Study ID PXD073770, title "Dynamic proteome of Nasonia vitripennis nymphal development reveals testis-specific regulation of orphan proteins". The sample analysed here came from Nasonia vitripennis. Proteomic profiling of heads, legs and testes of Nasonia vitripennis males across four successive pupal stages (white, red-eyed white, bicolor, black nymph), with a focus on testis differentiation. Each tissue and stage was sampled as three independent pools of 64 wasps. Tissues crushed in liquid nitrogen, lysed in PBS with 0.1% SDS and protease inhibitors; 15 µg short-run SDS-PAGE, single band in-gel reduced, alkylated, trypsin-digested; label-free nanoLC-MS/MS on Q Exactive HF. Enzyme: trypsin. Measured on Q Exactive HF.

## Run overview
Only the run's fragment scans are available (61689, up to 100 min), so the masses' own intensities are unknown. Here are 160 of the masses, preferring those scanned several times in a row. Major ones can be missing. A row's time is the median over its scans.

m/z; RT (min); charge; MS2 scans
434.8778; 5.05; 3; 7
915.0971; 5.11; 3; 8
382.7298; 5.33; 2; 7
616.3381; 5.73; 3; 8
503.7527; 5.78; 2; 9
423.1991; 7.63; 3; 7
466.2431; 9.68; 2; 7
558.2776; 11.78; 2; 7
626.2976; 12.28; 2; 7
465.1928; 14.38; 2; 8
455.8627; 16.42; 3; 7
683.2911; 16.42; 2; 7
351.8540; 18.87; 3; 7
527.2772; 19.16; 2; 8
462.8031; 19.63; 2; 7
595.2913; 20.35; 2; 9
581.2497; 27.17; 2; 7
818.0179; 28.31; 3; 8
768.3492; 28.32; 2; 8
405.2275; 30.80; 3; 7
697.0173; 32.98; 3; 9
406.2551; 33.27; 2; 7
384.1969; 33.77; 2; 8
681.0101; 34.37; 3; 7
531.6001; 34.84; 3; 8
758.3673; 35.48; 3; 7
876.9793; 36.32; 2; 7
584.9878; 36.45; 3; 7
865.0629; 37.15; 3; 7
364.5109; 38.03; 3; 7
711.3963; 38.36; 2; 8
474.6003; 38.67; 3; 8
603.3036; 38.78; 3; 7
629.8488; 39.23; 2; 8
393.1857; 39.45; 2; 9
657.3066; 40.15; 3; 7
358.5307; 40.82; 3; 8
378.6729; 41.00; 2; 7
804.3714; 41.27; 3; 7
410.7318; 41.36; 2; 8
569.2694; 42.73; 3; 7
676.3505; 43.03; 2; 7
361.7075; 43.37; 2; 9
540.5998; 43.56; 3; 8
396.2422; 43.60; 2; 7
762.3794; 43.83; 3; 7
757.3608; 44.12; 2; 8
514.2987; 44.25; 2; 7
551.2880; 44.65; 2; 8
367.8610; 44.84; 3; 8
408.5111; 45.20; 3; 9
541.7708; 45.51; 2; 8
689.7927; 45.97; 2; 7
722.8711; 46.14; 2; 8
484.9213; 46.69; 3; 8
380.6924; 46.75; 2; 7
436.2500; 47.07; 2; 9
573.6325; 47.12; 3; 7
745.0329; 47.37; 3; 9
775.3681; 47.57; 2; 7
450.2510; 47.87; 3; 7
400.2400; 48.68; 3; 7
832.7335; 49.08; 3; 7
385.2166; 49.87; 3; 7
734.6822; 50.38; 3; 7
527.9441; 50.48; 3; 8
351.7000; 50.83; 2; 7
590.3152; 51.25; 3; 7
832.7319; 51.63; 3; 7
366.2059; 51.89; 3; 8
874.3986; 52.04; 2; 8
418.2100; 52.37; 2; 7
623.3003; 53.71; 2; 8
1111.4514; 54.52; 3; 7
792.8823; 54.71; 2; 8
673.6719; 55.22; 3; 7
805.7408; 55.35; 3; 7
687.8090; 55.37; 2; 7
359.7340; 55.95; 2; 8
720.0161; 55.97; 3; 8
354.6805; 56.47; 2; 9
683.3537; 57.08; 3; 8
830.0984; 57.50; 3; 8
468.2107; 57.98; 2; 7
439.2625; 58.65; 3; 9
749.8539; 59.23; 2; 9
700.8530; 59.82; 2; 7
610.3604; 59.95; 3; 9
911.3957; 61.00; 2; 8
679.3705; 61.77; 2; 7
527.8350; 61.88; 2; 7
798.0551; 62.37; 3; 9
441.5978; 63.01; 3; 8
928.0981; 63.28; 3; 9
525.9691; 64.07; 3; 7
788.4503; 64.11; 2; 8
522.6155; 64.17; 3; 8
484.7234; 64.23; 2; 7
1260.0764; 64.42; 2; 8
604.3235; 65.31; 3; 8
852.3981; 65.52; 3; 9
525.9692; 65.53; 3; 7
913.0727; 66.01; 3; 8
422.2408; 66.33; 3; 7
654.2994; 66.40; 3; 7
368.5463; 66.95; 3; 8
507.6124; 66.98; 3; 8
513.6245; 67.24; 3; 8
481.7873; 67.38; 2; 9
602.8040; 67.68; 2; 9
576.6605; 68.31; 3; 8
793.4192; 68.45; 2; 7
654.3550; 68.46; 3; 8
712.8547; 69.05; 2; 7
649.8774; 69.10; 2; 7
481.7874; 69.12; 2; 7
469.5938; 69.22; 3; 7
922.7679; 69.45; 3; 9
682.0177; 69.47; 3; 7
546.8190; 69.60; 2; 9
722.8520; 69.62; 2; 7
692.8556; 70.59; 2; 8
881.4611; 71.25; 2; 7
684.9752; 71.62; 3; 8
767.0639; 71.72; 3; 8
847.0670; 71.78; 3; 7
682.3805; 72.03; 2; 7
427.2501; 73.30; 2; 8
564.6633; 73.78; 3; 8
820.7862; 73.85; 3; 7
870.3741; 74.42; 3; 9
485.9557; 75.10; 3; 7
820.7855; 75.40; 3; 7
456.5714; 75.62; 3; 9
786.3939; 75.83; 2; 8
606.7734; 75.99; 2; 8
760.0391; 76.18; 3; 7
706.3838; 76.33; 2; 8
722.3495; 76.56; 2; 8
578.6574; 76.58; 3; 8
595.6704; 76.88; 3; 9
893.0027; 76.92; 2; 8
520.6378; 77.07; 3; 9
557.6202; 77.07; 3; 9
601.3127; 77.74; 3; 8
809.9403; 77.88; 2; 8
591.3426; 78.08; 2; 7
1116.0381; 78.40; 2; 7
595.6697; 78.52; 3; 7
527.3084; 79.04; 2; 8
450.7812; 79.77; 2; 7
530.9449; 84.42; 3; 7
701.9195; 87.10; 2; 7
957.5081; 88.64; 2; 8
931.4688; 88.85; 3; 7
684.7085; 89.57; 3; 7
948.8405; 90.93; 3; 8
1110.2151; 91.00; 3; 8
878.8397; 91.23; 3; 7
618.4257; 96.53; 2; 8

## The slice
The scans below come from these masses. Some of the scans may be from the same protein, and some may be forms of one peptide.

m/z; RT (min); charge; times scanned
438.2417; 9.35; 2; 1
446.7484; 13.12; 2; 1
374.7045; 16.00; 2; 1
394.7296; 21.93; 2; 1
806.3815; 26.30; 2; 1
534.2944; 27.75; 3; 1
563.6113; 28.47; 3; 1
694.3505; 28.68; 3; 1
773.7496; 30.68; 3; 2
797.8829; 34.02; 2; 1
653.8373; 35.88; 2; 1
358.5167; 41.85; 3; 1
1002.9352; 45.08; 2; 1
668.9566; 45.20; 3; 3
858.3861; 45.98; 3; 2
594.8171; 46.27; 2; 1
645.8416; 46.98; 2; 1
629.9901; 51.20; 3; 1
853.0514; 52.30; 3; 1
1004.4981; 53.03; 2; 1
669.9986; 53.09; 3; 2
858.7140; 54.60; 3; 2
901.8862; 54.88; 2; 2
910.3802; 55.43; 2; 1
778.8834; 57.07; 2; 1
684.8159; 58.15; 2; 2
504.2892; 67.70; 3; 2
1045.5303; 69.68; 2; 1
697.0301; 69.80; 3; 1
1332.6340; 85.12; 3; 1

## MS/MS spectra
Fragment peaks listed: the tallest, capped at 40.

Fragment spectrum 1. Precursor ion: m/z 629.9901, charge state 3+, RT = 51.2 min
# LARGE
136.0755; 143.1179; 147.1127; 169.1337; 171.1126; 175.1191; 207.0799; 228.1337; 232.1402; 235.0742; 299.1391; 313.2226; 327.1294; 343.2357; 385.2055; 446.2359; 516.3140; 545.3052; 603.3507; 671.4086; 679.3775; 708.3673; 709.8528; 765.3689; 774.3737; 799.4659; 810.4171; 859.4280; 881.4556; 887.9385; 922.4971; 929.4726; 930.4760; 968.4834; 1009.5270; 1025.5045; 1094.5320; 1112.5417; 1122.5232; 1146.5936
Annotation: 175.1191 -> y1 +R, 232.1402 -> y2 +G, 446.2359 -> y4 +VD, 545.3052 -> y5 +V, 708.3673 -> y6 +Y, 922.4971 -> y8 +TL, 1009.5270 -> y9 +S, 1146.5936 -> y10 +H, 709.8528 -> y14++, 774.3737 -> y15++ +E, 859.4280 -> y17++ +GL, 887.9385 -> y18++ +G, 171.1126 -> b2 +IG, 228.1337 -> b3 +G, 765.3689 -> y15-H2O++, 143.1179 -> a2, 136.0755 -> imm(Y)
Putative peptide: IGGLEGGGTHSTLYVVDGR
Estimated confidence: very strong, 99%
Other candidates: -

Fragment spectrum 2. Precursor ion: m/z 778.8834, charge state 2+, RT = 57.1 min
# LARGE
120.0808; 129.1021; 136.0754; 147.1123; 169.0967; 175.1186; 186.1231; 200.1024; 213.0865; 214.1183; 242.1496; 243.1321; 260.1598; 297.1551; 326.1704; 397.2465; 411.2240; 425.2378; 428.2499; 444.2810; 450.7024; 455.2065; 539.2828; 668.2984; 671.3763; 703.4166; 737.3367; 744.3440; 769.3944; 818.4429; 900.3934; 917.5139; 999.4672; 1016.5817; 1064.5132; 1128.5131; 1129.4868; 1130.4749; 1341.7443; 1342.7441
Annotation: 260.1598 -> y2 +QI, 428.2499 -> y4 +PA, 455.2065 -> b4, 737.3367 -> b7 +PAN, 900.3934 -> b8 +Y, 450.7024 -> b8++, 999.4672 -> b9 +V, 1128.5131 -> b10 +E, 242.1496 -> y2-H2O, 243.1321 -> y2-NH3, 411.2240 -> y4-NH3, 539.2828 -> y5-H2O, 1064.5132 -> b10-CH4SO, 297.1551 -> internal PAQ, 326.1704 -> internal VEP, 136.0754 -> imm(Y)
Putative peptide: HGM[+15.9949]LPANYVEPAQI isolated at M+1
Estimated confidence: strong, 90%
Other candidates: -

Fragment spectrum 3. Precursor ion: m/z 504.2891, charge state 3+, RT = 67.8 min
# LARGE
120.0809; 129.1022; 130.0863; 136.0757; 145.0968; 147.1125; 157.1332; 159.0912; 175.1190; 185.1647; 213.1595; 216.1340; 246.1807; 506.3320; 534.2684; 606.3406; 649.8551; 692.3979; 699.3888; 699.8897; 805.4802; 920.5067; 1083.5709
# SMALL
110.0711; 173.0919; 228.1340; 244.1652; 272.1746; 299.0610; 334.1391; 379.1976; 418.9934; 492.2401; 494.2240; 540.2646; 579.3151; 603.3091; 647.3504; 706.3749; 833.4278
Annotation: 147.1125 -> y1 +K, 246.1807 -> y2 +V, 506.3320 -> y4 +FL, 692.3979 -> y6 +GE, 805.4802 -> y7 +L, 920.5067 -> y8 +D, 1083.5709 -> y9 +Y, 606.3406 -> y10++ +K, 649.8551 -> y11++ +S, 699.3888 -> y12++ +V, 213.1595 -> b2 +IV, 706.3749 -> b6, 129.1022 -> y1-H2O, 130.0863 -> y1-NH3, 185.1647 -> a2, 216.1340 -> internal SK, 334.1391 -> internal GEF, 379.1976 -> internal SKY, 494.2240 -> internal SKYD, 120.0809 -> imm(F), 136.0757 -> imm(Y), 699.8897 -> y12++ iso1
Putative peptide: IVSKYDLGEFLVK
Estimated confidence: very strong, 99%
Other candidates: -

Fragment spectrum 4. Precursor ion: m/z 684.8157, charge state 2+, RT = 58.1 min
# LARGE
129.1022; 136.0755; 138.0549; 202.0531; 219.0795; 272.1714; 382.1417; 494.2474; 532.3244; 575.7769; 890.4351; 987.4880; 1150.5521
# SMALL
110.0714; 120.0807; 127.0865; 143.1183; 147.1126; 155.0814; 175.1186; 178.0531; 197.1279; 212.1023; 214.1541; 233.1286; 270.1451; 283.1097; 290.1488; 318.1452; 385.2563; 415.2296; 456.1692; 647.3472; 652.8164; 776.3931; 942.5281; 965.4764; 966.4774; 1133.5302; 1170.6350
Annotation: no assignments
Putative peptide: no reliable match

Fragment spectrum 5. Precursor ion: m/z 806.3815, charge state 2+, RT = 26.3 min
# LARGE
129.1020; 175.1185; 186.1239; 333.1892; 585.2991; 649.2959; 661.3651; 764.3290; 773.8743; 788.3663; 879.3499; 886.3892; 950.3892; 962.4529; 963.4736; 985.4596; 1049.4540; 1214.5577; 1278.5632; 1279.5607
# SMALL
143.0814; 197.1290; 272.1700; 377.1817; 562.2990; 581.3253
Annotation: 175.1185 -> y1 +R, 649.2959 -> y5, 764.3290 -> y6 +D, 879.3499 -> y7 +D, 950.3892 -> y8 +A, 1049.4540 -> y9 +V, 1278.5632 -> y11 +TQ, 186.1239 -> b2 +GK, 333.1892 -> b3 +F, 562.2990 -> b5 +TQ, 661.3651 -> b6 +V, 962.4529 -> b9 +ADD, 585.2991 -> y5-CH4SO, 886.3892 -> y8-CH4SO, 985.4596 -> y9-CH4SO, 1214.5577 -> y11-CH4SO, 773.8743 -> p-CH4SO++, 377.1817 -> internal FTQ, 1279.5607 -> y11 iso1
Putative peptide: GKFTQVADDPETM[+15.9949]R isolated at M+1
Estimated confidence: very strong, 98%
Other candidates: -

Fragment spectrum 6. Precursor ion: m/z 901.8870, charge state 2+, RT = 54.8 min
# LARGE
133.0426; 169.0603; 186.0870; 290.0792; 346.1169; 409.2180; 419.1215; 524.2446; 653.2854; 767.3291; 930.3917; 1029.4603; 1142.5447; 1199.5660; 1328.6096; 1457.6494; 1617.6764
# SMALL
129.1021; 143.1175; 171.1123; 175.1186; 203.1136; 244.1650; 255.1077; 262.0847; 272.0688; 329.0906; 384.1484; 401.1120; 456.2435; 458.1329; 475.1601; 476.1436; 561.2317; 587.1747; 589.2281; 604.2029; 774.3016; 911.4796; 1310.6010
Annotation: 175.1186 -> y1 +R, 409.2180 -> y3 +SF, 524.2446 -> y4 +D, 653.2854 -> y5 +E, 767.3291 -> y6 +N, 930.3917 -> y7 +Y, 1029.4603 -> y8 +V, 1142.5447 -> y9 +L, 1199.5660 -> y10 +G, 1328.6096 -> y11 +E, 1457.6494 -> y12 +E, 1617.6764 -> y13 +C[+57.0215], 186.0870 -> b2 +GQ, 346.1169 -> b3 +C[+57.0215], 475.1601 -> b4 +E, 604.2029 -> b5 +E, 774.3016 -> b7 +GL, 1310.6010 -> y11-H2O, 169.0603 -> b2-NH3, 329.0906 -> b3-NH3, 458.1329 -> b4-NH3, 587.1747 -> b5-NH3, 143.1175 -> internal GL-CO, 171.1123 -> internal GL, 262.0847 -> internal C[+57.0215]E-CO, 272.0688 -> internal C[+57.0215]E-H2O, 290.0792 -> internal C[+57.0215]E, 401.1120 -> internal C[+57.0215]EE-H2O, 419.1215 -> internal C[+57.0215]EE, 476.1436 -> internal C[+57.0215]EEG, 133.0426 -> imm(C(cam))
Putative peptide: GQC[+57.0215]EEGLVYNEDSFR
Estimated confidence: very strong, 99%
Other candidates: -

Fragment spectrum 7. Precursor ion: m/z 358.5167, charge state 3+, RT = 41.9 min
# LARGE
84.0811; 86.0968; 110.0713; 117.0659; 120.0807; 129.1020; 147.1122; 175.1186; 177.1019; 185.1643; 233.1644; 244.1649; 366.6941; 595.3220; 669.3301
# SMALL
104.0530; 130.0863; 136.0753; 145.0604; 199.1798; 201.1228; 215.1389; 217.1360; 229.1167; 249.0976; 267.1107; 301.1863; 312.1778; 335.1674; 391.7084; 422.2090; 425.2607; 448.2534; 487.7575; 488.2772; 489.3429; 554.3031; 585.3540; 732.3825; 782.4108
Annotation: 175.1186 -> y1 +R, 312.1778 -> y2 +H, 425.2607 -> y3 +I, 554.3031 -> y4 +E, 669.3301 -> y5 +D, 335.1674 -> y5++, 782.4108 -> y6 +I, 391.7084 -> y6++, 145.0604 -> b2 +SG, 117.0659 -> a2, 201.1228 -> internal ID-CO, 229.1167 -> internal ID, 86.0968 -> imm(L/I), 110.0713 -> imm(H), 120.0807 -> imm(F)
Putative peptide: SGFIDEIHR
Estimated confidence: very strong, 99%
Other candidates: -
Another precursor seems to contribute: VIEHFFGPK/3 at m/z 358.53, with 147.1122 -> y1, 244.1649 -> y2, 301.1863 -> y3, 448.2534 -> y4, 595.3220 -> y5, 732.3825 -> y6

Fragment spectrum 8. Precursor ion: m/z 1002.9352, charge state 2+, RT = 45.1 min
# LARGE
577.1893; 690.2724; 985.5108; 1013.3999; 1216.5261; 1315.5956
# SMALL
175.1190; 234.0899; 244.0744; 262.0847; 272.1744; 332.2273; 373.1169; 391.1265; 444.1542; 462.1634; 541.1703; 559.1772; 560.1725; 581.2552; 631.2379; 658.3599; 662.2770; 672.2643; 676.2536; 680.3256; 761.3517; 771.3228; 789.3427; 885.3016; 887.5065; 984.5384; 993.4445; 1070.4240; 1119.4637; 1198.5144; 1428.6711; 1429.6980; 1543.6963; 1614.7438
Annotation: 332.2273 -> y3 +KGK, 658.3599 -> y5 +YY, 1119.4637 -> y9, 1216.5261 -> y10 +P, 1315.5956 -> y11 +V, 1428.6711 -> y12 +L, 1543.6963 -> y13 +D, 1614.7438 -> y14 +A, 262.0847 -> b2 +C[+57.0215]T, 391.1265 -> b3 +E, 462.1634 -> b4 +A, 577.1893 -> b5 +D, 690.2724 -> b6 +L, 789.3427 -> b7 +V, 1198.5144 -> y10-H2O, 244.0744 -> b2-H2O, 373.1169 -> b3-H2O, 444.1542 -> b4-H2O, 559.1772 -> b5-H2O, 672.2643 -> b6-H2O, 771.3228 -> b7-H2O, 234.0899 -> a2, 662.2770 -> a6, 761.3517 -> a7
Putative peptide: C[+57.0215]TEADLVPGC[+57.0215]EDYYKGK
Estimated confidence: very strong, 99%
Other candidates: -

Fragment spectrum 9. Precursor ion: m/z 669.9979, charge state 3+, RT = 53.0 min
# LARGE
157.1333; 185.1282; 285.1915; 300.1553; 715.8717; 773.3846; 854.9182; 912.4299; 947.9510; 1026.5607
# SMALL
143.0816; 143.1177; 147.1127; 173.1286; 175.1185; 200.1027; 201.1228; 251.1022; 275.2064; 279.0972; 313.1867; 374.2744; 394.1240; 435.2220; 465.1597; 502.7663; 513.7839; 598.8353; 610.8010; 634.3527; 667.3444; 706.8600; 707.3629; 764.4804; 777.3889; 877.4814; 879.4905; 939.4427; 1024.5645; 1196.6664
Annotation: 175.1185 -> y1 +R, 777.3889 -> y7, 502.7663 -> y9++ +AR, 610.8010 -> y11++ +SE, 667.3444 -> y12++ +L, 715.8717 -> y13++ +P, 773.3846 -> y14++ +D, 854.9182 -> y15++ +Y, 912.4299 -> y16++ +D, 947.9510 -> y17++ +A, 185.1282 -> b2 +IA, 300.1553 -> b3 +D, 706.8600 -> y13-H2O++, 707.3629 -> y13-NH3++, 939.4427 -> y17-NH3++, 157.1333 -> a2, 173.1286 -> internal LS-CO, 201.1228 -> internal LS, 251.1022 -> internal YS, 279.0972 -> internal DY, 394.1240 -> internal DYD, 465.1597 -> internal ADYD
Putative peptide: IADYDPLSEARPSPYSAR
Estimated confidence: very strong, 99%
Other candidates: -
Another precursor seems to contribute: AAGIFDNYIVKK/2 at m/z 669.87, with 143.0816 -> b2, 147.1127 -> y1, 200.1027 -> b3, 275.2064 -> y2, 313.1867 -> b4, 374.2744 -> y3, 879.4905 -> y7, 1026.5607 -> y8, 1196.6664 -> y10

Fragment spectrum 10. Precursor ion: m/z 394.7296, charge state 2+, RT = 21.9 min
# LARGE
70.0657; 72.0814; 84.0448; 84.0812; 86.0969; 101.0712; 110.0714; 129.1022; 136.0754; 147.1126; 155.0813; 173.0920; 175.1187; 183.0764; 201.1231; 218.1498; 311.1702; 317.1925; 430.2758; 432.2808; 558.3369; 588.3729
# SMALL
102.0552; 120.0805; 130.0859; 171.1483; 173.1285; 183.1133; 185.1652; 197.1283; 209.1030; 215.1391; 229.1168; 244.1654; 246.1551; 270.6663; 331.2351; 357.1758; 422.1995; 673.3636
Annotation: 147.1126 -> y1 +K, 218.1498 -> y2 +A, 331.2351 -> y3 +L, 432.2808 -> y4 +T, 588.3729 -> y6 +GV, 357.1758 -> b4, 129.1022 -> y1-H2O, 130.0859 -> y1-NH3, 201.1231 -> y2-NH3, 183.0764 -> b2-H2O, 102.0552 -> a1, 173.0920 -> a2, 197.1283 -> internal TL-H2O, 215.1391 -> internal TL, 72.0814 -> imm(V), 84.0448 -> imm(E-H2O), 84.0812 -> imm(K-NH3), 86.0969 -> imm(L/I)
Putative peptide: EAGVTLAK
Estimated confidence: very strong, 99%
Other candidates: -
Another precursor seems to contribute: LDQLAAR/2 at m/z 393.73, with 175.1187 -> y1, 229.1168 -> b2, 246.1551 -> y2, 317.1925 -> y3, 430.2758 -> y4, 558.3369 -> y5, 673.3636 -> y6

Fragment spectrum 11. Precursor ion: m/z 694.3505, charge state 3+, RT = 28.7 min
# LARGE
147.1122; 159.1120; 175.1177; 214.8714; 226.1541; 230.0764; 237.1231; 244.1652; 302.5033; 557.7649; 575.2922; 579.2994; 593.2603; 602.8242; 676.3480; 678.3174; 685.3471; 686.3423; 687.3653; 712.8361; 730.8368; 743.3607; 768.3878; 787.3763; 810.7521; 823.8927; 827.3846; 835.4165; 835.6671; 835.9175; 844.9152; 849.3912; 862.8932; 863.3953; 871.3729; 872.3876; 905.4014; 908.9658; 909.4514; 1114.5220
Annotation: 147.1122 -> y1 +K, 244.1652 -> y2 +P, 1114.5220 -> y9, 557.7649 -> y9++, 844.9152 -> y14++, 908.9658 -> y15++ +K, 862.8932 -> b14++, 226.1541 -> y2-H2O, 835.9175 -> y14-H2O++, 579.2994 -> b5-H2O, 237.1231 -> a2
Putative peptide: TYKGFNKQPYC[+57.0215]EAHIPK
Estimated confidence: moderate, 80%
Other candidates: something unlisted, very weak, 20%

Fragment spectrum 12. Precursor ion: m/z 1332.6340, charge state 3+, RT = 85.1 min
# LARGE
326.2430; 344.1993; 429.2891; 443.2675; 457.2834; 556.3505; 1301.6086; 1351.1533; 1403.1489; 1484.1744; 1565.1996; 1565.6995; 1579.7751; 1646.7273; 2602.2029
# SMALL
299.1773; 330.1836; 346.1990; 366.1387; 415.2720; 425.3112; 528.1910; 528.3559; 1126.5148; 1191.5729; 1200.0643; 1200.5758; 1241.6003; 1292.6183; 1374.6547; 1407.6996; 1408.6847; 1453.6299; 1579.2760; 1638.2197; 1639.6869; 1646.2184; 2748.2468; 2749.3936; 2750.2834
Annotation: no assignments
Putative peptide: unidentified

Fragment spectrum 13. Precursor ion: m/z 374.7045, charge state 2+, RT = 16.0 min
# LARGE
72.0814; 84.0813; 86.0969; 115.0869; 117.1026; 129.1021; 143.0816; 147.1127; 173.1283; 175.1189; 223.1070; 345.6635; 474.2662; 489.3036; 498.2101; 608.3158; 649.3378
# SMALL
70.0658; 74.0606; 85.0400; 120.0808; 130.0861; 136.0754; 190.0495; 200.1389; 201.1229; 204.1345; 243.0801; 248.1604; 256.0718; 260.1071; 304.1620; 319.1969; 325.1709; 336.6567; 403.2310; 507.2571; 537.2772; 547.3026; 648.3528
Annotation: 147.1127 -> y1 +K, 248.1604 -> y2 +T, 319.1969 -> y3 +A, 489.3036 -> y5 +GI, 649.3378 -> y6 +C[+57.0215], 325.1709 -> y6++, 260.1071 -> b2 +VC[+57.0215], 129.1021 -> y1-H2O, 130.0861 -> y1-NH3, 72.0814 -> imm(V), 74.0606 -> imm(T), 84.0813 -> imm(K-NH3), 86.0969 -> imm(L/I)
Putative peptide: VC[+57.0215]GIATK
Estimated confidence: very strong, 99%
Other candidates: -

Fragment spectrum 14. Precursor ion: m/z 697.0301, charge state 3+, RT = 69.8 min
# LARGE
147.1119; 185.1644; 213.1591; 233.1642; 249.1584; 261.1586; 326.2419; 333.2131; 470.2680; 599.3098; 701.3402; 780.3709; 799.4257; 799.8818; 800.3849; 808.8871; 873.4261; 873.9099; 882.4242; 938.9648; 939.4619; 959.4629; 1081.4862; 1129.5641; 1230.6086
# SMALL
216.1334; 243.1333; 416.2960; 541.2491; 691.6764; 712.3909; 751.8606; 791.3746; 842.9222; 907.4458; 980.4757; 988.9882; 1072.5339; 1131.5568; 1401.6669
Annotation: 147.1119 -> y1 +K, 333.2131 -> y3 +SV, 470.2680 -> y4 +H, 599.3098 -> y5 +E, 712.3909 -> y6 +L, 799.4257 -> y7 +S, 959.4629 -> y8 +C[+57.0215], 1072.5339 -> y9 +L, 1129.5641 -> y10 +G, 1230.6086 -> y11 +T, 1401.6669 -> y13 +GN, 701.3402 -> y13++, 751.8606 -> y14++ +T, 780.3709 -> y15++ +G, 808.8871 -> y16++ +G, 882.4242 -> y17++ +F, 938.9648 -> y18++ +I, 213.1591 -> b2 +IV, 326.2419 -> b3 +I, 799.8818 -> y16-H2O++, 800.3849 -> y16-NH3++, 873.4261 -> y17-H2O++, 873.9099 -> y17-NH3++, 185.1644 -> a2, 233.1642 -> internal IF-CO, 243.1333 -> internal LE, 261.1586 -> internal IF, 939.4619 -> y18++ iso1
Putative peptide: IVIFGGTGNTGLC[+57.0215]SLEHSVK
Estimated confidence: very strong, 99%
Other candidates: -

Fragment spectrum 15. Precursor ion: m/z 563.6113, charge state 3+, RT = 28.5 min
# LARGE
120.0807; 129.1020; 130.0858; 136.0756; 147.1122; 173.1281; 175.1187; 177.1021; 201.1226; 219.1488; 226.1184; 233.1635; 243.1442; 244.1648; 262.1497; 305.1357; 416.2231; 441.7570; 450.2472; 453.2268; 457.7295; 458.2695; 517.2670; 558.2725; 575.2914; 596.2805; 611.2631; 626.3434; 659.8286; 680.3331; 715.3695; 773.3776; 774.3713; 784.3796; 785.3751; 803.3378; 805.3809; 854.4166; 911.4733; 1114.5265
Annotation: 147.1122 -> y1 +K, 244.1648 -> y2 +P, 854.4166 -> y7, 1114.5265 -> y9 +PY, 575.2914 -> b5, 129.1020 -> y1-H2O, 130.0858 -> y1-NH3, 177.1021 -> a2, 120.0807 -> imm(F), 136.0756 -> imm(Y)
Putative peptide: GFNKQPYC[+57.0215]EAHIPK
Estimated confidence: strong, 90%
Other candidates: -

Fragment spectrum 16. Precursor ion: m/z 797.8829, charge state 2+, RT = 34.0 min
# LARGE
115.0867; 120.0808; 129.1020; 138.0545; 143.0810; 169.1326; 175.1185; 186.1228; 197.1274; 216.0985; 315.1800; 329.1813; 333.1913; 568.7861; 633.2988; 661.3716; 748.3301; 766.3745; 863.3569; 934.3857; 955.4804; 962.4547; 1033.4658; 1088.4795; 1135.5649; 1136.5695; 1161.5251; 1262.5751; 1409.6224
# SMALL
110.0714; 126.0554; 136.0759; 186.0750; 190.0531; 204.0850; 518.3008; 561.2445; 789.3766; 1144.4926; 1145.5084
Annotation: 175.1185 -> y1 +R, 633.2988 -> y5, 748.3301 -> y6 +D, 863.3569 -> y7 +D, 934.3857 -> y8 +A, 1033.4658 -> y9 +V, 1161.5251 -> y10 +Q, 1262.5751 -> y11 +T, 1409.6224 -> y12 +F, 186.1228 -> b2 +GK, 333.1913 -> b3 +F, 661.3716 -> b6 +TQV, 962.4547 -> b9 +ADD, 1144.4926 -> y10-NH3, 315.1800 -> b3-H2O, 789.3766 -> p-NH3++, 329.1813 -> internal TQV, 120.0808 -> imm(F)
Putative peptide: GKFTQVADDPETMR
Estimated confidence: very strong, 99%
Other candidates: -

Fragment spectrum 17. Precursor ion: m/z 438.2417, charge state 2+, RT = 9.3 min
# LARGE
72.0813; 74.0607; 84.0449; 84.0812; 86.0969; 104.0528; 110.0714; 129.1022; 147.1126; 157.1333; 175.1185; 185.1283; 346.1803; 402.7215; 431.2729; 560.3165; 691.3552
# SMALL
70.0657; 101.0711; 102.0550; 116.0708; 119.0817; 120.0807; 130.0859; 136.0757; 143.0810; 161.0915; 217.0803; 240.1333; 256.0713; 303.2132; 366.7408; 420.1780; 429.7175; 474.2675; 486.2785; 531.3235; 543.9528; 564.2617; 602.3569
Annotation: 175.1185 -> y1 +R, 303.2132 -> y2 +K, 431.2729 -> y3 +Q, 560.3165 -> y4 +E, 691.3552 -> y5 +M, 346.1803 -> y5++, 402.7215 -> y6++ +I, 185.1283 -> b2 +AI, 157.1333 -> a2, 84.0449 -> imm(E-H2O), 84.0812 -> imm(K-NH3), 86.0969 -> imm(L/I), 101.0711 -> imm(Q), 102.0550 -> imm(E), 104.0528 -> imm(M)
Putative peptide: AIMEQKR
Estimated confidence: very strong, 99%
Other candidates: -

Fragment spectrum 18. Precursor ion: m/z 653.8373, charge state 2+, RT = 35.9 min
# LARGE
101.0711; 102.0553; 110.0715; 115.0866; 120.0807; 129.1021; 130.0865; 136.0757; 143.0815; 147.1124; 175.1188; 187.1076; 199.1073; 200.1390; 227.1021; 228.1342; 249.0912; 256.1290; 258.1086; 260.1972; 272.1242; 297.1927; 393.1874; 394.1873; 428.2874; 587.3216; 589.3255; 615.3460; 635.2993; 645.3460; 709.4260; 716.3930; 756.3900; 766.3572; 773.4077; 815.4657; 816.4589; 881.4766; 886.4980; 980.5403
Annotation: 175.1188 -> y1 +R, 615.3460 -> y5, 716.3930 -> y6 +T, 815.4657 -> y7 +V, 886.4980 -> y8 +A, 256.1290 -> b3-H2O, 102.0553 -> imm(E)
Putative peptide: ATTM[+15.9949]AVTPELTR
Estimated confidence: strong, 90%
Other candidates: -

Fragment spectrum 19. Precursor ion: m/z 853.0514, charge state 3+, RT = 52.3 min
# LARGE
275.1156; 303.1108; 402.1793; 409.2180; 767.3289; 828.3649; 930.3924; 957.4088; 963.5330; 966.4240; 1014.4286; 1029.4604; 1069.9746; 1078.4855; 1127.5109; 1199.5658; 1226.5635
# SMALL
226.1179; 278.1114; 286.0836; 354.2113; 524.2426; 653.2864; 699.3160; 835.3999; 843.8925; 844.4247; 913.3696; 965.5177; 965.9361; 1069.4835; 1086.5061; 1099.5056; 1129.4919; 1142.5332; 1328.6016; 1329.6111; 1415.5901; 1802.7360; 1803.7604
Compared with scan 6, this peptide measures about 754.37 Da heavier. Recurring here: that scan's y4, y5, y6, y7, y8, y9, y10 and y11.
Annotation: 409.2180 -> y3 +SFR, 524.2426 -> y4 +D, 653.2864 -> y5 +E, 767.3289 -> y6 +N, 930.3924 -> y7 +Y, 1029.4604 -> y8 +V, 1142.5332 -> y9 +L, 1199.5658 -> y10 +G, 1328.6016 -> y11 +E, 965.9361 -> y16++, 1078.4855 -> y18++ +PQ, 303.1108 -> b3 +NGM, 402.1793 -> b4 +V, 1415.5901 -> b13, 913.3696 -> y7-NH3, 957.4088 -> y16-NH3++, 1069.4835 -> y18-H2O++, 1069.9746 -> y18-NH3++, 286.0836 -> b3-NH3, 275.1156 -> a3, 226.1179 -> internal PQ, 278.1114 -> internal YN, 354.2113 -> internal PQK, 1329.6111 -> y11 iso1
Putative peptide: NGMVPQKGQC[+57.0215]EEGLVYNEDSFR
Estimated confidence: very strong, 99%
Other candidates: -

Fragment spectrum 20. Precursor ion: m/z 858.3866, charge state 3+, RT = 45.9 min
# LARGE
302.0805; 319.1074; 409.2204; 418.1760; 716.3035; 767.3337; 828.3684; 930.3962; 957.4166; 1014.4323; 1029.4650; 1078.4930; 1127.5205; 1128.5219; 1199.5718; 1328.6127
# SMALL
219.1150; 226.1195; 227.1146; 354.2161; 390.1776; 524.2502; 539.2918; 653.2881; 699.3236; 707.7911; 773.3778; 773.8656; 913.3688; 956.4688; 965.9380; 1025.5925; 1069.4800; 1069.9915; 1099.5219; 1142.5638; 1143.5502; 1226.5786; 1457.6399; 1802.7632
Against scan 19, this peptide measures about 16.01 Da heavier. Shared peaks include that scan's y5, y6, y7, y8, y10, y11, y16++ and y18++. Shifted by that mass: scan 19's b3 to 319.1074, b4 to 418.1760.
Annotation: 409.2204 -> y3 +SFR, 524.2502 -> y4 +D, 653.2881 -> y5 +E, 767.3337 -> y6 +N, 930.3962 -> y7 +Y, 1029.4650 -> y8 +V, 1199.5718 -> y10 +GL, 1328.6127 -> y11 +E, 1802.7632 -> y15, 965.9380 -> y16++ +K, 1078.4930 -> y18++ +PQ, 319.1074 -> b3 +NGM[+15.9949], 418.1760 -> b4 +V, 956.4688 -> b9, 716.3035 -> b13++, 913.3688 -> y7-NH3, 957.4166 -> y16-NH3++, 1069.4800 -> y18-H2O++, 302.0805 -> b3-NH3, 707.7911 -> b13-NH3++, 226.1195 -> internal PQ, 354.2161 -> internal PQK, 539.2918 -> internal PQKGQ, 699.3236 -> internal PQKGQC[+57.0215]
Putative peptide: NGM[+15.9949]VPQKGQC[+57.0215]EEGLVYNEDSFR
Estimated confidence: very strong, 99%
Other candidates: -

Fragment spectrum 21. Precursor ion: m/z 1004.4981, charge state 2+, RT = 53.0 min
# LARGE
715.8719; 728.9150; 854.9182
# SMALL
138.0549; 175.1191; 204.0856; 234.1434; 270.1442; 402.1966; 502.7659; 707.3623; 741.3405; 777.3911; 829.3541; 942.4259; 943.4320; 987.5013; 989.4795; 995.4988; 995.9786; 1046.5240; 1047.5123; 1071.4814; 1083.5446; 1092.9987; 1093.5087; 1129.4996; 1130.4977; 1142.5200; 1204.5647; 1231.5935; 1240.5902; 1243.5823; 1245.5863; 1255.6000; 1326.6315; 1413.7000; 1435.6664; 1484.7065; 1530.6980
The same neutral mass as scan 9, in a different charge state and at about the same time. Shared peaks include that scan's y1, y7, y9++, y13++ and y15++.
Annotation: 175.1191 -> y1 +R, 777.3911 -> y7, 502.7659 -> y9++ +AR, 715.8719 -> y13++, 854.9182 -> y15++ +YD, 1231.5935 -> b11, 987.5013 -> y9-NH3, 1413.7000 -> y13-NH3, 707.3623 -> y13-NH3++, 995.9786 -> p-NH3++
Putative peptide: IADYDPLSEARPSPYSAR
Estimated confidence: strong, 90%
Other candidates: -

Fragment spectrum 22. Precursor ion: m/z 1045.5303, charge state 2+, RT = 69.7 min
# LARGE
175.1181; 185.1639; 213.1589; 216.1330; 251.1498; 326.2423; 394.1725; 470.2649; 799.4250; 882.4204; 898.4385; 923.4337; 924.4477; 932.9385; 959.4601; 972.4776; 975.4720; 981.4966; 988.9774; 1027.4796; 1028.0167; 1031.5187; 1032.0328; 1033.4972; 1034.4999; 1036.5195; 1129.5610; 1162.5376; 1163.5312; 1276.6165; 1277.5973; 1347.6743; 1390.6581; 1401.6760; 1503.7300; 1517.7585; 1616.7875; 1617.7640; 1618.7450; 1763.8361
Annotation: 470.2649 -> y4, 799.4250 -> y7 +SLE, 959.4601 -> y8 +C[+57.0215], 1129.5610 -> y10 +GL, 1401.6760 -> y13 +GNT, 1763.8361 -> y17, 882.4204 -> y17++, 213.1589 -> b2 +IV, 326.2423 -> b3 +I, 185.1639 -> a2, 1036.5195 -> p-NH3++
Putative peptide: IVIFGGTGNTGLC[+57.0215]SLEHSVK isolated at M+1
Estimated confidence: strong, 85%
Other candidates: something unlisted, very weak, 15%

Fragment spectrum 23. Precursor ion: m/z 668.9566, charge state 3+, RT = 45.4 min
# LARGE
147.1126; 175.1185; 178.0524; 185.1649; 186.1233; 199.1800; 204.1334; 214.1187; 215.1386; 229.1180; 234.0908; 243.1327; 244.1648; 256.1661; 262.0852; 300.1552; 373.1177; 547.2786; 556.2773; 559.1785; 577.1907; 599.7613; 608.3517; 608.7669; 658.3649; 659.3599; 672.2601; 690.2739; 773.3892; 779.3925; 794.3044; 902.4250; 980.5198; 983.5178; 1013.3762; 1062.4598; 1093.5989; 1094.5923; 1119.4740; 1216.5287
Same neutral mass as scan 8, at another charge and at about the same time. The peaks in common include that scan's b2, b5, b6, y9 and y10.
Annotation: 147.1126 -> y1 +K, 204.1334 -> y2 +G, 773.3892 -> y6, 902.4250 -> y7 +E, 1062.4598 -> y8 +C[+57.0215], 1119.4740 -> y9 +G, 1216.5287 -> y10 +P, 608.7669 -> y10++, 262.0852 -> b2 +C[+57.0215]T, 577.1907 -> b5 +EAD, 690.2739 -> b6 +L, 186.1233 -> y2-H2O, 599.7613 -> y10-H2O++, 373.1177 -> b3-H2O, 559.1785 -> b5-H2O, 672.2601 -> b6-H2O, 234.0908 -> a2, 229.1180 -> internal DL, 300.1552 -> internal ADL
Putative peptide: C[+57.0215]TEADLVPGC[+57.0215]EDYYKGK
Estimated confidence: strong, 90%
Other candidates: -

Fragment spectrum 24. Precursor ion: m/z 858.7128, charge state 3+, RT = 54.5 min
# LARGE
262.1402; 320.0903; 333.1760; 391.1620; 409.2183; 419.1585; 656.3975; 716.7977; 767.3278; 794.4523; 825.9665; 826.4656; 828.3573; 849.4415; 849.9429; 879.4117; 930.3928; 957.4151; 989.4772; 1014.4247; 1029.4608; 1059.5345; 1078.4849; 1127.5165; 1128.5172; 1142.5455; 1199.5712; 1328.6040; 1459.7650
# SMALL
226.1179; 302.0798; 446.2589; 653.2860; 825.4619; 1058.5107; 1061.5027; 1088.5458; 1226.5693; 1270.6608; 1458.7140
Relative to scan 20, this peptide measures about 0.98 Da heavier. The peaks in common include that scan's y3, y5, y6, y7, y8, y10, y11 and y18++. Moved by the same mass, divided by the ion's charge: scan 20's b3 to 320.0903, b4 to 419.1585, b13++ to 716.7977.
Annotation: 409.2183 -> y3 +SFR, 653.2860 -> y5 +ED, 767.3278 -> y6 +N, 930.3928 -> y7 +Y, 1029.4608 -> y8 +V, 1142.5455 -> y9 +L, 1199.5712 -> y10 +G, 1328.6040 -> y11 +E, 1078.4849 -> y18++, 320.0903 -> b3 +N[+0.9840]GM[+15.9949], 419.1585 -> b4 +V, 716.7977 -> b13++, 957.4151 -> y16-NH3++, 302.0798 -> b3-H2O, 391.1620 -> a4, 226.1179 -> internal PQ
Putative peptide: N[+0.9840]GM[+15.9949]VPQKGQC[+57.0215]EEGLVYNEDSFR
Estimated confidence: strong, 90%
Other candidates: -

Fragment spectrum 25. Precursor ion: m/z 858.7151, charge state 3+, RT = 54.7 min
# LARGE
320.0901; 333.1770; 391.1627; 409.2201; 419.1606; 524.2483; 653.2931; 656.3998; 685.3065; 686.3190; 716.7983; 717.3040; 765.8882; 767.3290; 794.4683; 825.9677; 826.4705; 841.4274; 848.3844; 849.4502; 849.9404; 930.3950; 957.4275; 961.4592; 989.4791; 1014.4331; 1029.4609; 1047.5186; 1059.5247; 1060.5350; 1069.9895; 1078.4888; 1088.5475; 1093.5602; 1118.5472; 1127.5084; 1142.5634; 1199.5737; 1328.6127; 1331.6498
The same precursor as scan 24 and at about the same time. Shared peaks include that scan's y5, y6, y7, y8, y9, y10, y11 and y18++.
Annotation: 409.2201 -> y3 +SFR, 524.2483 -> y4 +D, 653.2931 -> y5 +E, 767.3290 -> y6 +N, 930.3950 -> y7 +Y, 1029.4609 -> y8 +V, 1142.5634 -> y9 +L, 1199.5737 -> y10 +G, 1328.6127 -> y11 +E, 1078.4888 -> y18++, 320.0901 -> b3 +N[+0.9840]GM[+15.9949], 419.1606 -> b4 +V, 716.7983 -> b13++, 1069.9895 -> y18-NH3++, 391.1627 -> a4, 717.3040 -> b13++ iso1
Putative peptide: N[+0.9840]GM[+15.9949]VPQKGQC[+57.0215]EEGLVYNEDSFR
Estimated confidence: very strong, 98%
Other candidates: -

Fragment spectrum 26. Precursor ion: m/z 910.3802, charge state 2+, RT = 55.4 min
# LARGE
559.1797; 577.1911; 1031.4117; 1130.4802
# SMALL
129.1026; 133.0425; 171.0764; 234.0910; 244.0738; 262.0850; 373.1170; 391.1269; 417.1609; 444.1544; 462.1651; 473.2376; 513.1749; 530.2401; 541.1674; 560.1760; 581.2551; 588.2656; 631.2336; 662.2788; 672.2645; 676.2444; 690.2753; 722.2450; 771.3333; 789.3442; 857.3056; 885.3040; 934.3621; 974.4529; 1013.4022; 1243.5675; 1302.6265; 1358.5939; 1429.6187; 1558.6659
Against scan 23, this peptide measures about 185.10 Da lighter. Shared peaks include scan 23's b2, b5 and b6. Moved by the same mass: that scan's y9 to 934.3621 (y7 here), y10 to 1031.4117 (y8 here).
Annotation: 473.2376 -> y3 +YYK, 588.2656 -> y4 +D, 934.3621 -> y7 +GC[+57.0215]E, 1031.4117 -> y8 +P, 1130.4802 -> y9 +V, 1243.5675 -> y10 +L, 1358.5939 -> y11 +D, 1429.6187 -> y12 +A, 1558.6659 -> y13 +E, 262.0850 -> b2 +C[+57.0215]T, 391.1269 -> b3 +E, 462.1651 -> b4 +A, 577.1911 -> b5 +D, 690.2753 -> b6 +L, 789.3442 -> b7 +V, 129.1026 -> y1-H2O, 1013.4022 -> y8-H2O, 244.0738 -> b2-H2O, 373.1170 -> b3-H2O, 444.1544 -> b4-H2O, 559.1797 -> b5-H2O, 672.2645 -> b6-H2O, 771.3333 -> b7-H2O, 133.0425 -> a1, 234.0910 -> a2, 662.2788 -> a6, 417.1609 -> internal TEAD, 722.2450 -> internal PGC[+57.0215]EDY
Putative peptide: C[+57.0215]TEADLVPGC[+57.0215]EDYYK
Estimated confidence: very strong, 99%
Other candidates: -

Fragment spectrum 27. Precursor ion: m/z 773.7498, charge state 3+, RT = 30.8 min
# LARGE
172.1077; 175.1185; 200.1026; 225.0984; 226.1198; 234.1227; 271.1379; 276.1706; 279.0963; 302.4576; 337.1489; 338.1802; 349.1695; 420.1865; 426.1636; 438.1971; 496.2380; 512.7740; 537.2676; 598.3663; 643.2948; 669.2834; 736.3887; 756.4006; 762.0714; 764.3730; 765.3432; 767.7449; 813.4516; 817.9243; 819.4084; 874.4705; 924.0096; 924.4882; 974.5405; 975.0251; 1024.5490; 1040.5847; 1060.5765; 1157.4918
Annotation: 598.3663 -> y5, 813.4516 -> y7 +TN, 1040.5847 -> y10 +GAV, 736.3887 -> y14++, 817.9243 -> y15++ +Y, 874.4705 -> y16++ +I, 924.0096 -> y17++ +V, 974.5405 -> y18++ +T, 1060.5765 -> y20++ +AT, 200.1026 -> b2 +QA, 271.1379 -> b3 +A, 172.1077 -> a2, 767.7449 -> p-H2O+++
Putative peptide: QAATTVIYTSDKGAVTNPPTRK
Estimated confidence: strong, 90%
Other candidates: -

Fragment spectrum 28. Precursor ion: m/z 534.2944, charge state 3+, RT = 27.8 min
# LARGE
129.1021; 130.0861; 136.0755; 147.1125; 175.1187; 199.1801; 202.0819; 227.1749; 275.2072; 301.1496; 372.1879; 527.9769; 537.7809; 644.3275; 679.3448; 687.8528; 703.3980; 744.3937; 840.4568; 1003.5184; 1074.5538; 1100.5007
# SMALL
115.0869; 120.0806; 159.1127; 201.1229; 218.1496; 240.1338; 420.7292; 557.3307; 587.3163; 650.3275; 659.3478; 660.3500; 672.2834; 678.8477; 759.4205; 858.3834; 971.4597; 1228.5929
Annotation: 147.1125 -> y1 +K, 275.2072 -> y2 +K, 703.3980 -> y6, 840.4568 -> y7 +H, 420.7292 -> y7++, 1003.5184 -> y8 +Y, 1074.5538 -> y9 +A, 537.7809 -> y9++, 587.3163 -> y10++ +V, 687.8528 -> y12++ +SN, 744.3937 -> y13++ +I, 227.1749 -> b2 +II, 129.1021 -> y1-H2O, 130.0861 -> y1-NH3, 678.8477 -> y12-H2O++, 679.3448 -> y12-NH3++, 199.1801 -> a2, 201.1229 -> internal IS, 202.0819 -> internal SN, 301.1496 -> internal SNV, 372.1879 -> internal SNVA, 136.0755 -> imm(Y)
Putative peptide: IISNVAYHGELEKK
Estimated confidence: very strong, 99%
Other candidates: -

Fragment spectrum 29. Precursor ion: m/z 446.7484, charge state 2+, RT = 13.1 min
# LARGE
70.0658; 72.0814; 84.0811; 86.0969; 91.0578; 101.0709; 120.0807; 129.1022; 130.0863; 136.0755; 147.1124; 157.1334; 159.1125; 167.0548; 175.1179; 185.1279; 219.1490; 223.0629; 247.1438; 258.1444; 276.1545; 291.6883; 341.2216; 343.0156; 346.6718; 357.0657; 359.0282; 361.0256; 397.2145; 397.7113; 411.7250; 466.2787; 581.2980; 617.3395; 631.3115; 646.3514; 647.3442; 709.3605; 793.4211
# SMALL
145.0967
Annotation: 147.1124 -> y1 +K, 276.1545 -> y2 +E, 646.3514 -> y5 +VRD, 793.4211 -> y6 +F, 397.2145 -> y6++, 247.1438 -> b2 +VF, 617.3395 -> b5 +VRD, 129.1022 -> y1-H2O, 130.0863 -> y1-NH3, 258.1444 -> y2-H2O, 219.1490 -> a2, 72.0814 -> imm(V), 84.0811 -> imm(K-NH3), 120.0807 -> imm(F)
Putative peptide: VFVRDEK
Estimated confidence: very strong, 98%
Other candidates: -

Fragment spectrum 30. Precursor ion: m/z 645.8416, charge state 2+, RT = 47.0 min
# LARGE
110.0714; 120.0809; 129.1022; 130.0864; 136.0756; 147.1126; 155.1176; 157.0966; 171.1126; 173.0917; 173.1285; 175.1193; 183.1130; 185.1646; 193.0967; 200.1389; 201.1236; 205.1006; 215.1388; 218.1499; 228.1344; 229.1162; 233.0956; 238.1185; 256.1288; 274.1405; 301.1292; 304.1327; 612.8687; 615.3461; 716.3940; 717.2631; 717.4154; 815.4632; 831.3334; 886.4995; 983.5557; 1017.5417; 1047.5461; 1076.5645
Compared with scan 18, this peptide measures about 15.99 Da lighter. Shared peaks include scan 18's y1, y5, y6, y7 and y8.
Annotation: 175.1193 -> y1 +R, 615.3461 -> y5, 716.3940 -> y6 +T, 815.4632 -> y7 +V, 886.4995 -> y8 +A, 1017.5417 -> y9 +M, 173.0917 -> b2 +AT, 274.1405 -> b3 +T, 256.1288 -> b3-H2O, 304.1327 -> internal TMA
Putative peptide: ATTMAVTPELTR
Estimated confidence: very strong, 99%
Other candidates: -

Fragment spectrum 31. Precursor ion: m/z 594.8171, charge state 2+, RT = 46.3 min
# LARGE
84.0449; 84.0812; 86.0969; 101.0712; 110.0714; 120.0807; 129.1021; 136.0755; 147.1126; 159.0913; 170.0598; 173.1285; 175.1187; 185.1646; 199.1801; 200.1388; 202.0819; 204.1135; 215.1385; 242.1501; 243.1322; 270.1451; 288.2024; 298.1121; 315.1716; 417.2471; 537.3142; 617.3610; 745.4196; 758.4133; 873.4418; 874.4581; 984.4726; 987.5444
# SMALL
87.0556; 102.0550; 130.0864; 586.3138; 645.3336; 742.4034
Annotation: 175.1187 -> y1 +R, 288.2024 -> y2 +I, 417.2471 -> y3 +E, 617.3610 -> y5 +SI, 745.4196 -> y6 +Q, 874.4581 -> y7 +E, 987.5444 -> y8 +I, 202.0819 -> b2 +SN, 215.1385 -> internal IE-CO, 243.1322 -> internal IE, 84.0449 -> imm(E-H2O), 86.0969 -> imm(L/I), 87.0556 -> imm(N), 101.0712 -> imm(Q), 102.0550 -> imm(E)
Putative peptide: SNIEQSIEIR
Estimated confidence: very strong, 99%
Other candidates: -

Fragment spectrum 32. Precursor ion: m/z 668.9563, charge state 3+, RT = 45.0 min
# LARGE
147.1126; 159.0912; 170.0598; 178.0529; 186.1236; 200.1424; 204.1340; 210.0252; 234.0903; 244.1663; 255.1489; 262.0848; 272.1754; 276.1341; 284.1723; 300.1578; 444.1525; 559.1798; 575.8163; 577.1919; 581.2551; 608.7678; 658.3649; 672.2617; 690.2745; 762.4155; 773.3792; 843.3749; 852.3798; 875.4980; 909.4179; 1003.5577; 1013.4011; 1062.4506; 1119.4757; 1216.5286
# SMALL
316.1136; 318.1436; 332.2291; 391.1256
Same precursor as scan 23 and at about the same time. Recurring here: that scan's b6, y1, y2, y6, y8, y9, y10 and y10++.
Annotation: 147.1126 -> y1 +K, 204.1340 -> y2 +G, 332.2291 -> y3 +K, 773.3792 -> y6 +DYY, 1062.4506 -> y8 +C[+57.0215]E, 1119.4757 -> y9 +G, 1216.5286 -> y10 +P, 608.7678 -> y10++, 262.0848 -> b2 +C[+57.0215]T, 391.1256 -> b3 +E, 577.1919 -> b5 +AD, 690.2745 -> b6 +L, 186.1236 -> y2-H2O, 444.1525 -> b4-H2O, 559.1798 -> b5-H2O, 672.2617 -> b6-H2O, 234.0903 -> a2, 316.1136 -> internal EAD
Putative peptide: C[+57.0215]TEADLVPGC[+57.0215]EDYYKGK
Estimated confidence: strong, 90%
Other candidates: -

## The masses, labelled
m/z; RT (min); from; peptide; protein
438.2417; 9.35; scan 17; AIMEQKR; LIM and SH3 domain protein Lasp (A0A7M7LJ95)
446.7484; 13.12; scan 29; VFVRDEK; NAD(P)-binding domain-containing protein (A0A7M7G0W5)
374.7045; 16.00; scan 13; VC[+57.0215]GIATK; NAD(P)-binding domain-containing protein (A0A7M7G0W5)
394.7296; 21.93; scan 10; EAGVTLAK; N-acetyl-D-glucosamine kinase (A0A7M7LJR5)
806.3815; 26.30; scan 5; GKFTQVADDPETM[+15.9949]R isolated at M+1; LIM and SH3 domain protein Lasp (A0A7M7LJ95)
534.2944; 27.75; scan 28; IISNVAYHGELEKK; LIM and SH3 domain protein Lasp (A0A7M7LJ95)
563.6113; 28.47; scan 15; GFNKQPYC[+57.0215]EAHIPK; LIM and SH3 domain protein Lasp (A0A7M7LJ95)
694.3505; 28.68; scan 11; TYKGFNKQPYC[+57.0215]EAHIPK (uncertain); LIM and SH3 domain protein Lasp (A0A7M7LJ95), if the peptide is right
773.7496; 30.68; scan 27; QAATTVIYTSDKGAVTNPPTRK; LIM and SH3 domain protein Lasp (A0A7M7LJ95)
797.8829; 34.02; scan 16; GKFTQVADDPETMR; LIM and SH3 domain protein Lasp (A0A7M7LJ95)
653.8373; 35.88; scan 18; ATTM[+15.9949]AVTPELTR; LIM and SH3 domain protein Lasp (A0A7M7LJ95)
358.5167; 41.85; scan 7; SGFIDEIHR; N-acetyl-D-glucosamine kinase (A0A7M7LJR5)
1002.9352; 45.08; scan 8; C[+57.0215]TEADLVPGC[+57.0215]EDYYKGK; Chitin-binding type-2 domain-containing protein (A0A7M6UDL0)
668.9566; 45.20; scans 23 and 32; C[+57.0215]TEADLVPGC[+57.0215]EDYYKGK; Chitin-binding type-2 domain-containing protein (A0A7M6UDL0)
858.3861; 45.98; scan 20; NGM[+15.9949]VPQKGQC[+57.0215]EEGLVYNEDSFR; Chitin-binding type-2 domain-containing protein (A0A7M6UDL0)
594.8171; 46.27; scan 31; SNIEQSIEIR; N-acetyl-D-glucosamine kinase (A0A7M7LJR5)
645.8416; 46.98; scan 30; ATTMAVTPELTR; LIM and SH3 domain protein Lasp (A0A7M7LJ95)
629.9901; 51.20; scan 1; IGGLEGGGTHSTLYVVDGR; N-acetyl-D-glucosamine kinase (A0A7M7LJR5)
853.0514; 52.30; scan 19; NGMVPQKGQC[+57.0215]EEGLVYNEDSFR; Chitin-binding type-2 domain-containing protein (A0A7M6UDL0)
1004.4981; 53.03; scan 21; IADYDPLSEARPSPYSAR; LIM and SH3 domain protein Lasp (A0A7M7LJ95)
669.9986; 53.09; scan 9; IADYDPLSEARPSPYSAR; LIM and SH3 domain protein Lasp (A0A7M7LJ95)
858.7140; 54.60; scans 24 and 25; N[+0.9840]GM[+15.9949]VPQKGQC[+57.0215]EEGLVYNEDSFR; Chitin-binding type-2 domain-containing protein (A0A7M6UDL0)
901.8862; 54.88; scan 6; GQC[+57.0215]EEGLVYNEDSFR; Chitin-binding type-2 domain-containing protein (A0A7M6UDL0)
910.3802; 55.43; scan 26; C[+57.0215]TEADLVPGC[+57.0215]EDYYK; Chitin-binding type-2 domain-containing protein (A0A7M6UDL0)
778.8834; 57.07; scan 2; HGM[+15.9949]LPANYVEPAQI isolated at M+1; LIM and SH3 domain protein Lasp (A0A7M7LJ95)
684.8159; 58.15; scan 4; no label; -
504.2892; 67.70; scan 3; IVSKYDLGEFLVK; NAD(P)-binding domain-containing protein (A0A7M7G0W5)
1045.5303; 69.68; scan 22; IVIFGGTGNTGLC[+57.0215]SLEHSVK isolated at M+1; NAD(P)-binding domain-containing protein (A0A7M7G0W5)
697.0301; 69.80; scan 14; IVIFGGTGNTGLC[+57.0215]SLEHSVK; NAD(P)-binding domain-containing protein (A0A7M7G0W5)
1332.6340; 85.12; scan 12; no label; -

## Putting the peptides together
- Scans 1, 7, 10 and 31: 4 peptides of N-acetyl-D-glucosamine kinase (100122843, A0A7M7LJR5). These scans cover residues 25-43, 257-264, 301-309 and 393-402 of its 402 residues.
- Scans 2, 5, 9, 15, 16, 17, 18, 21, 27, 28 and 30: 8 peptides of LIM and SH3 domain protein Lasp (A0A7M7LJ95). These scans cover residues 46-59, 62-73, 95-108, 115-135, 197-236 and 321-334 of its 334 residues. Scan 11 may belong here too.
- Scans 3, 13, 14, 22 and 29: 4 peptides of NAD(P)-binding domain-containing protein (100113525, A0A7M7G0W5). These scans cover residues 4-23, 30-36, 171-183 and 194-200 of its 202 residues.
- Scans 6, 8, 19, 20, 23, 24, 25, 26 and 32: 4 peptides of Chitin-binding type-2 domain-containing protein (100115255, A0A7M6UDL0). These scans cover residues 199-237 of its 239 residues.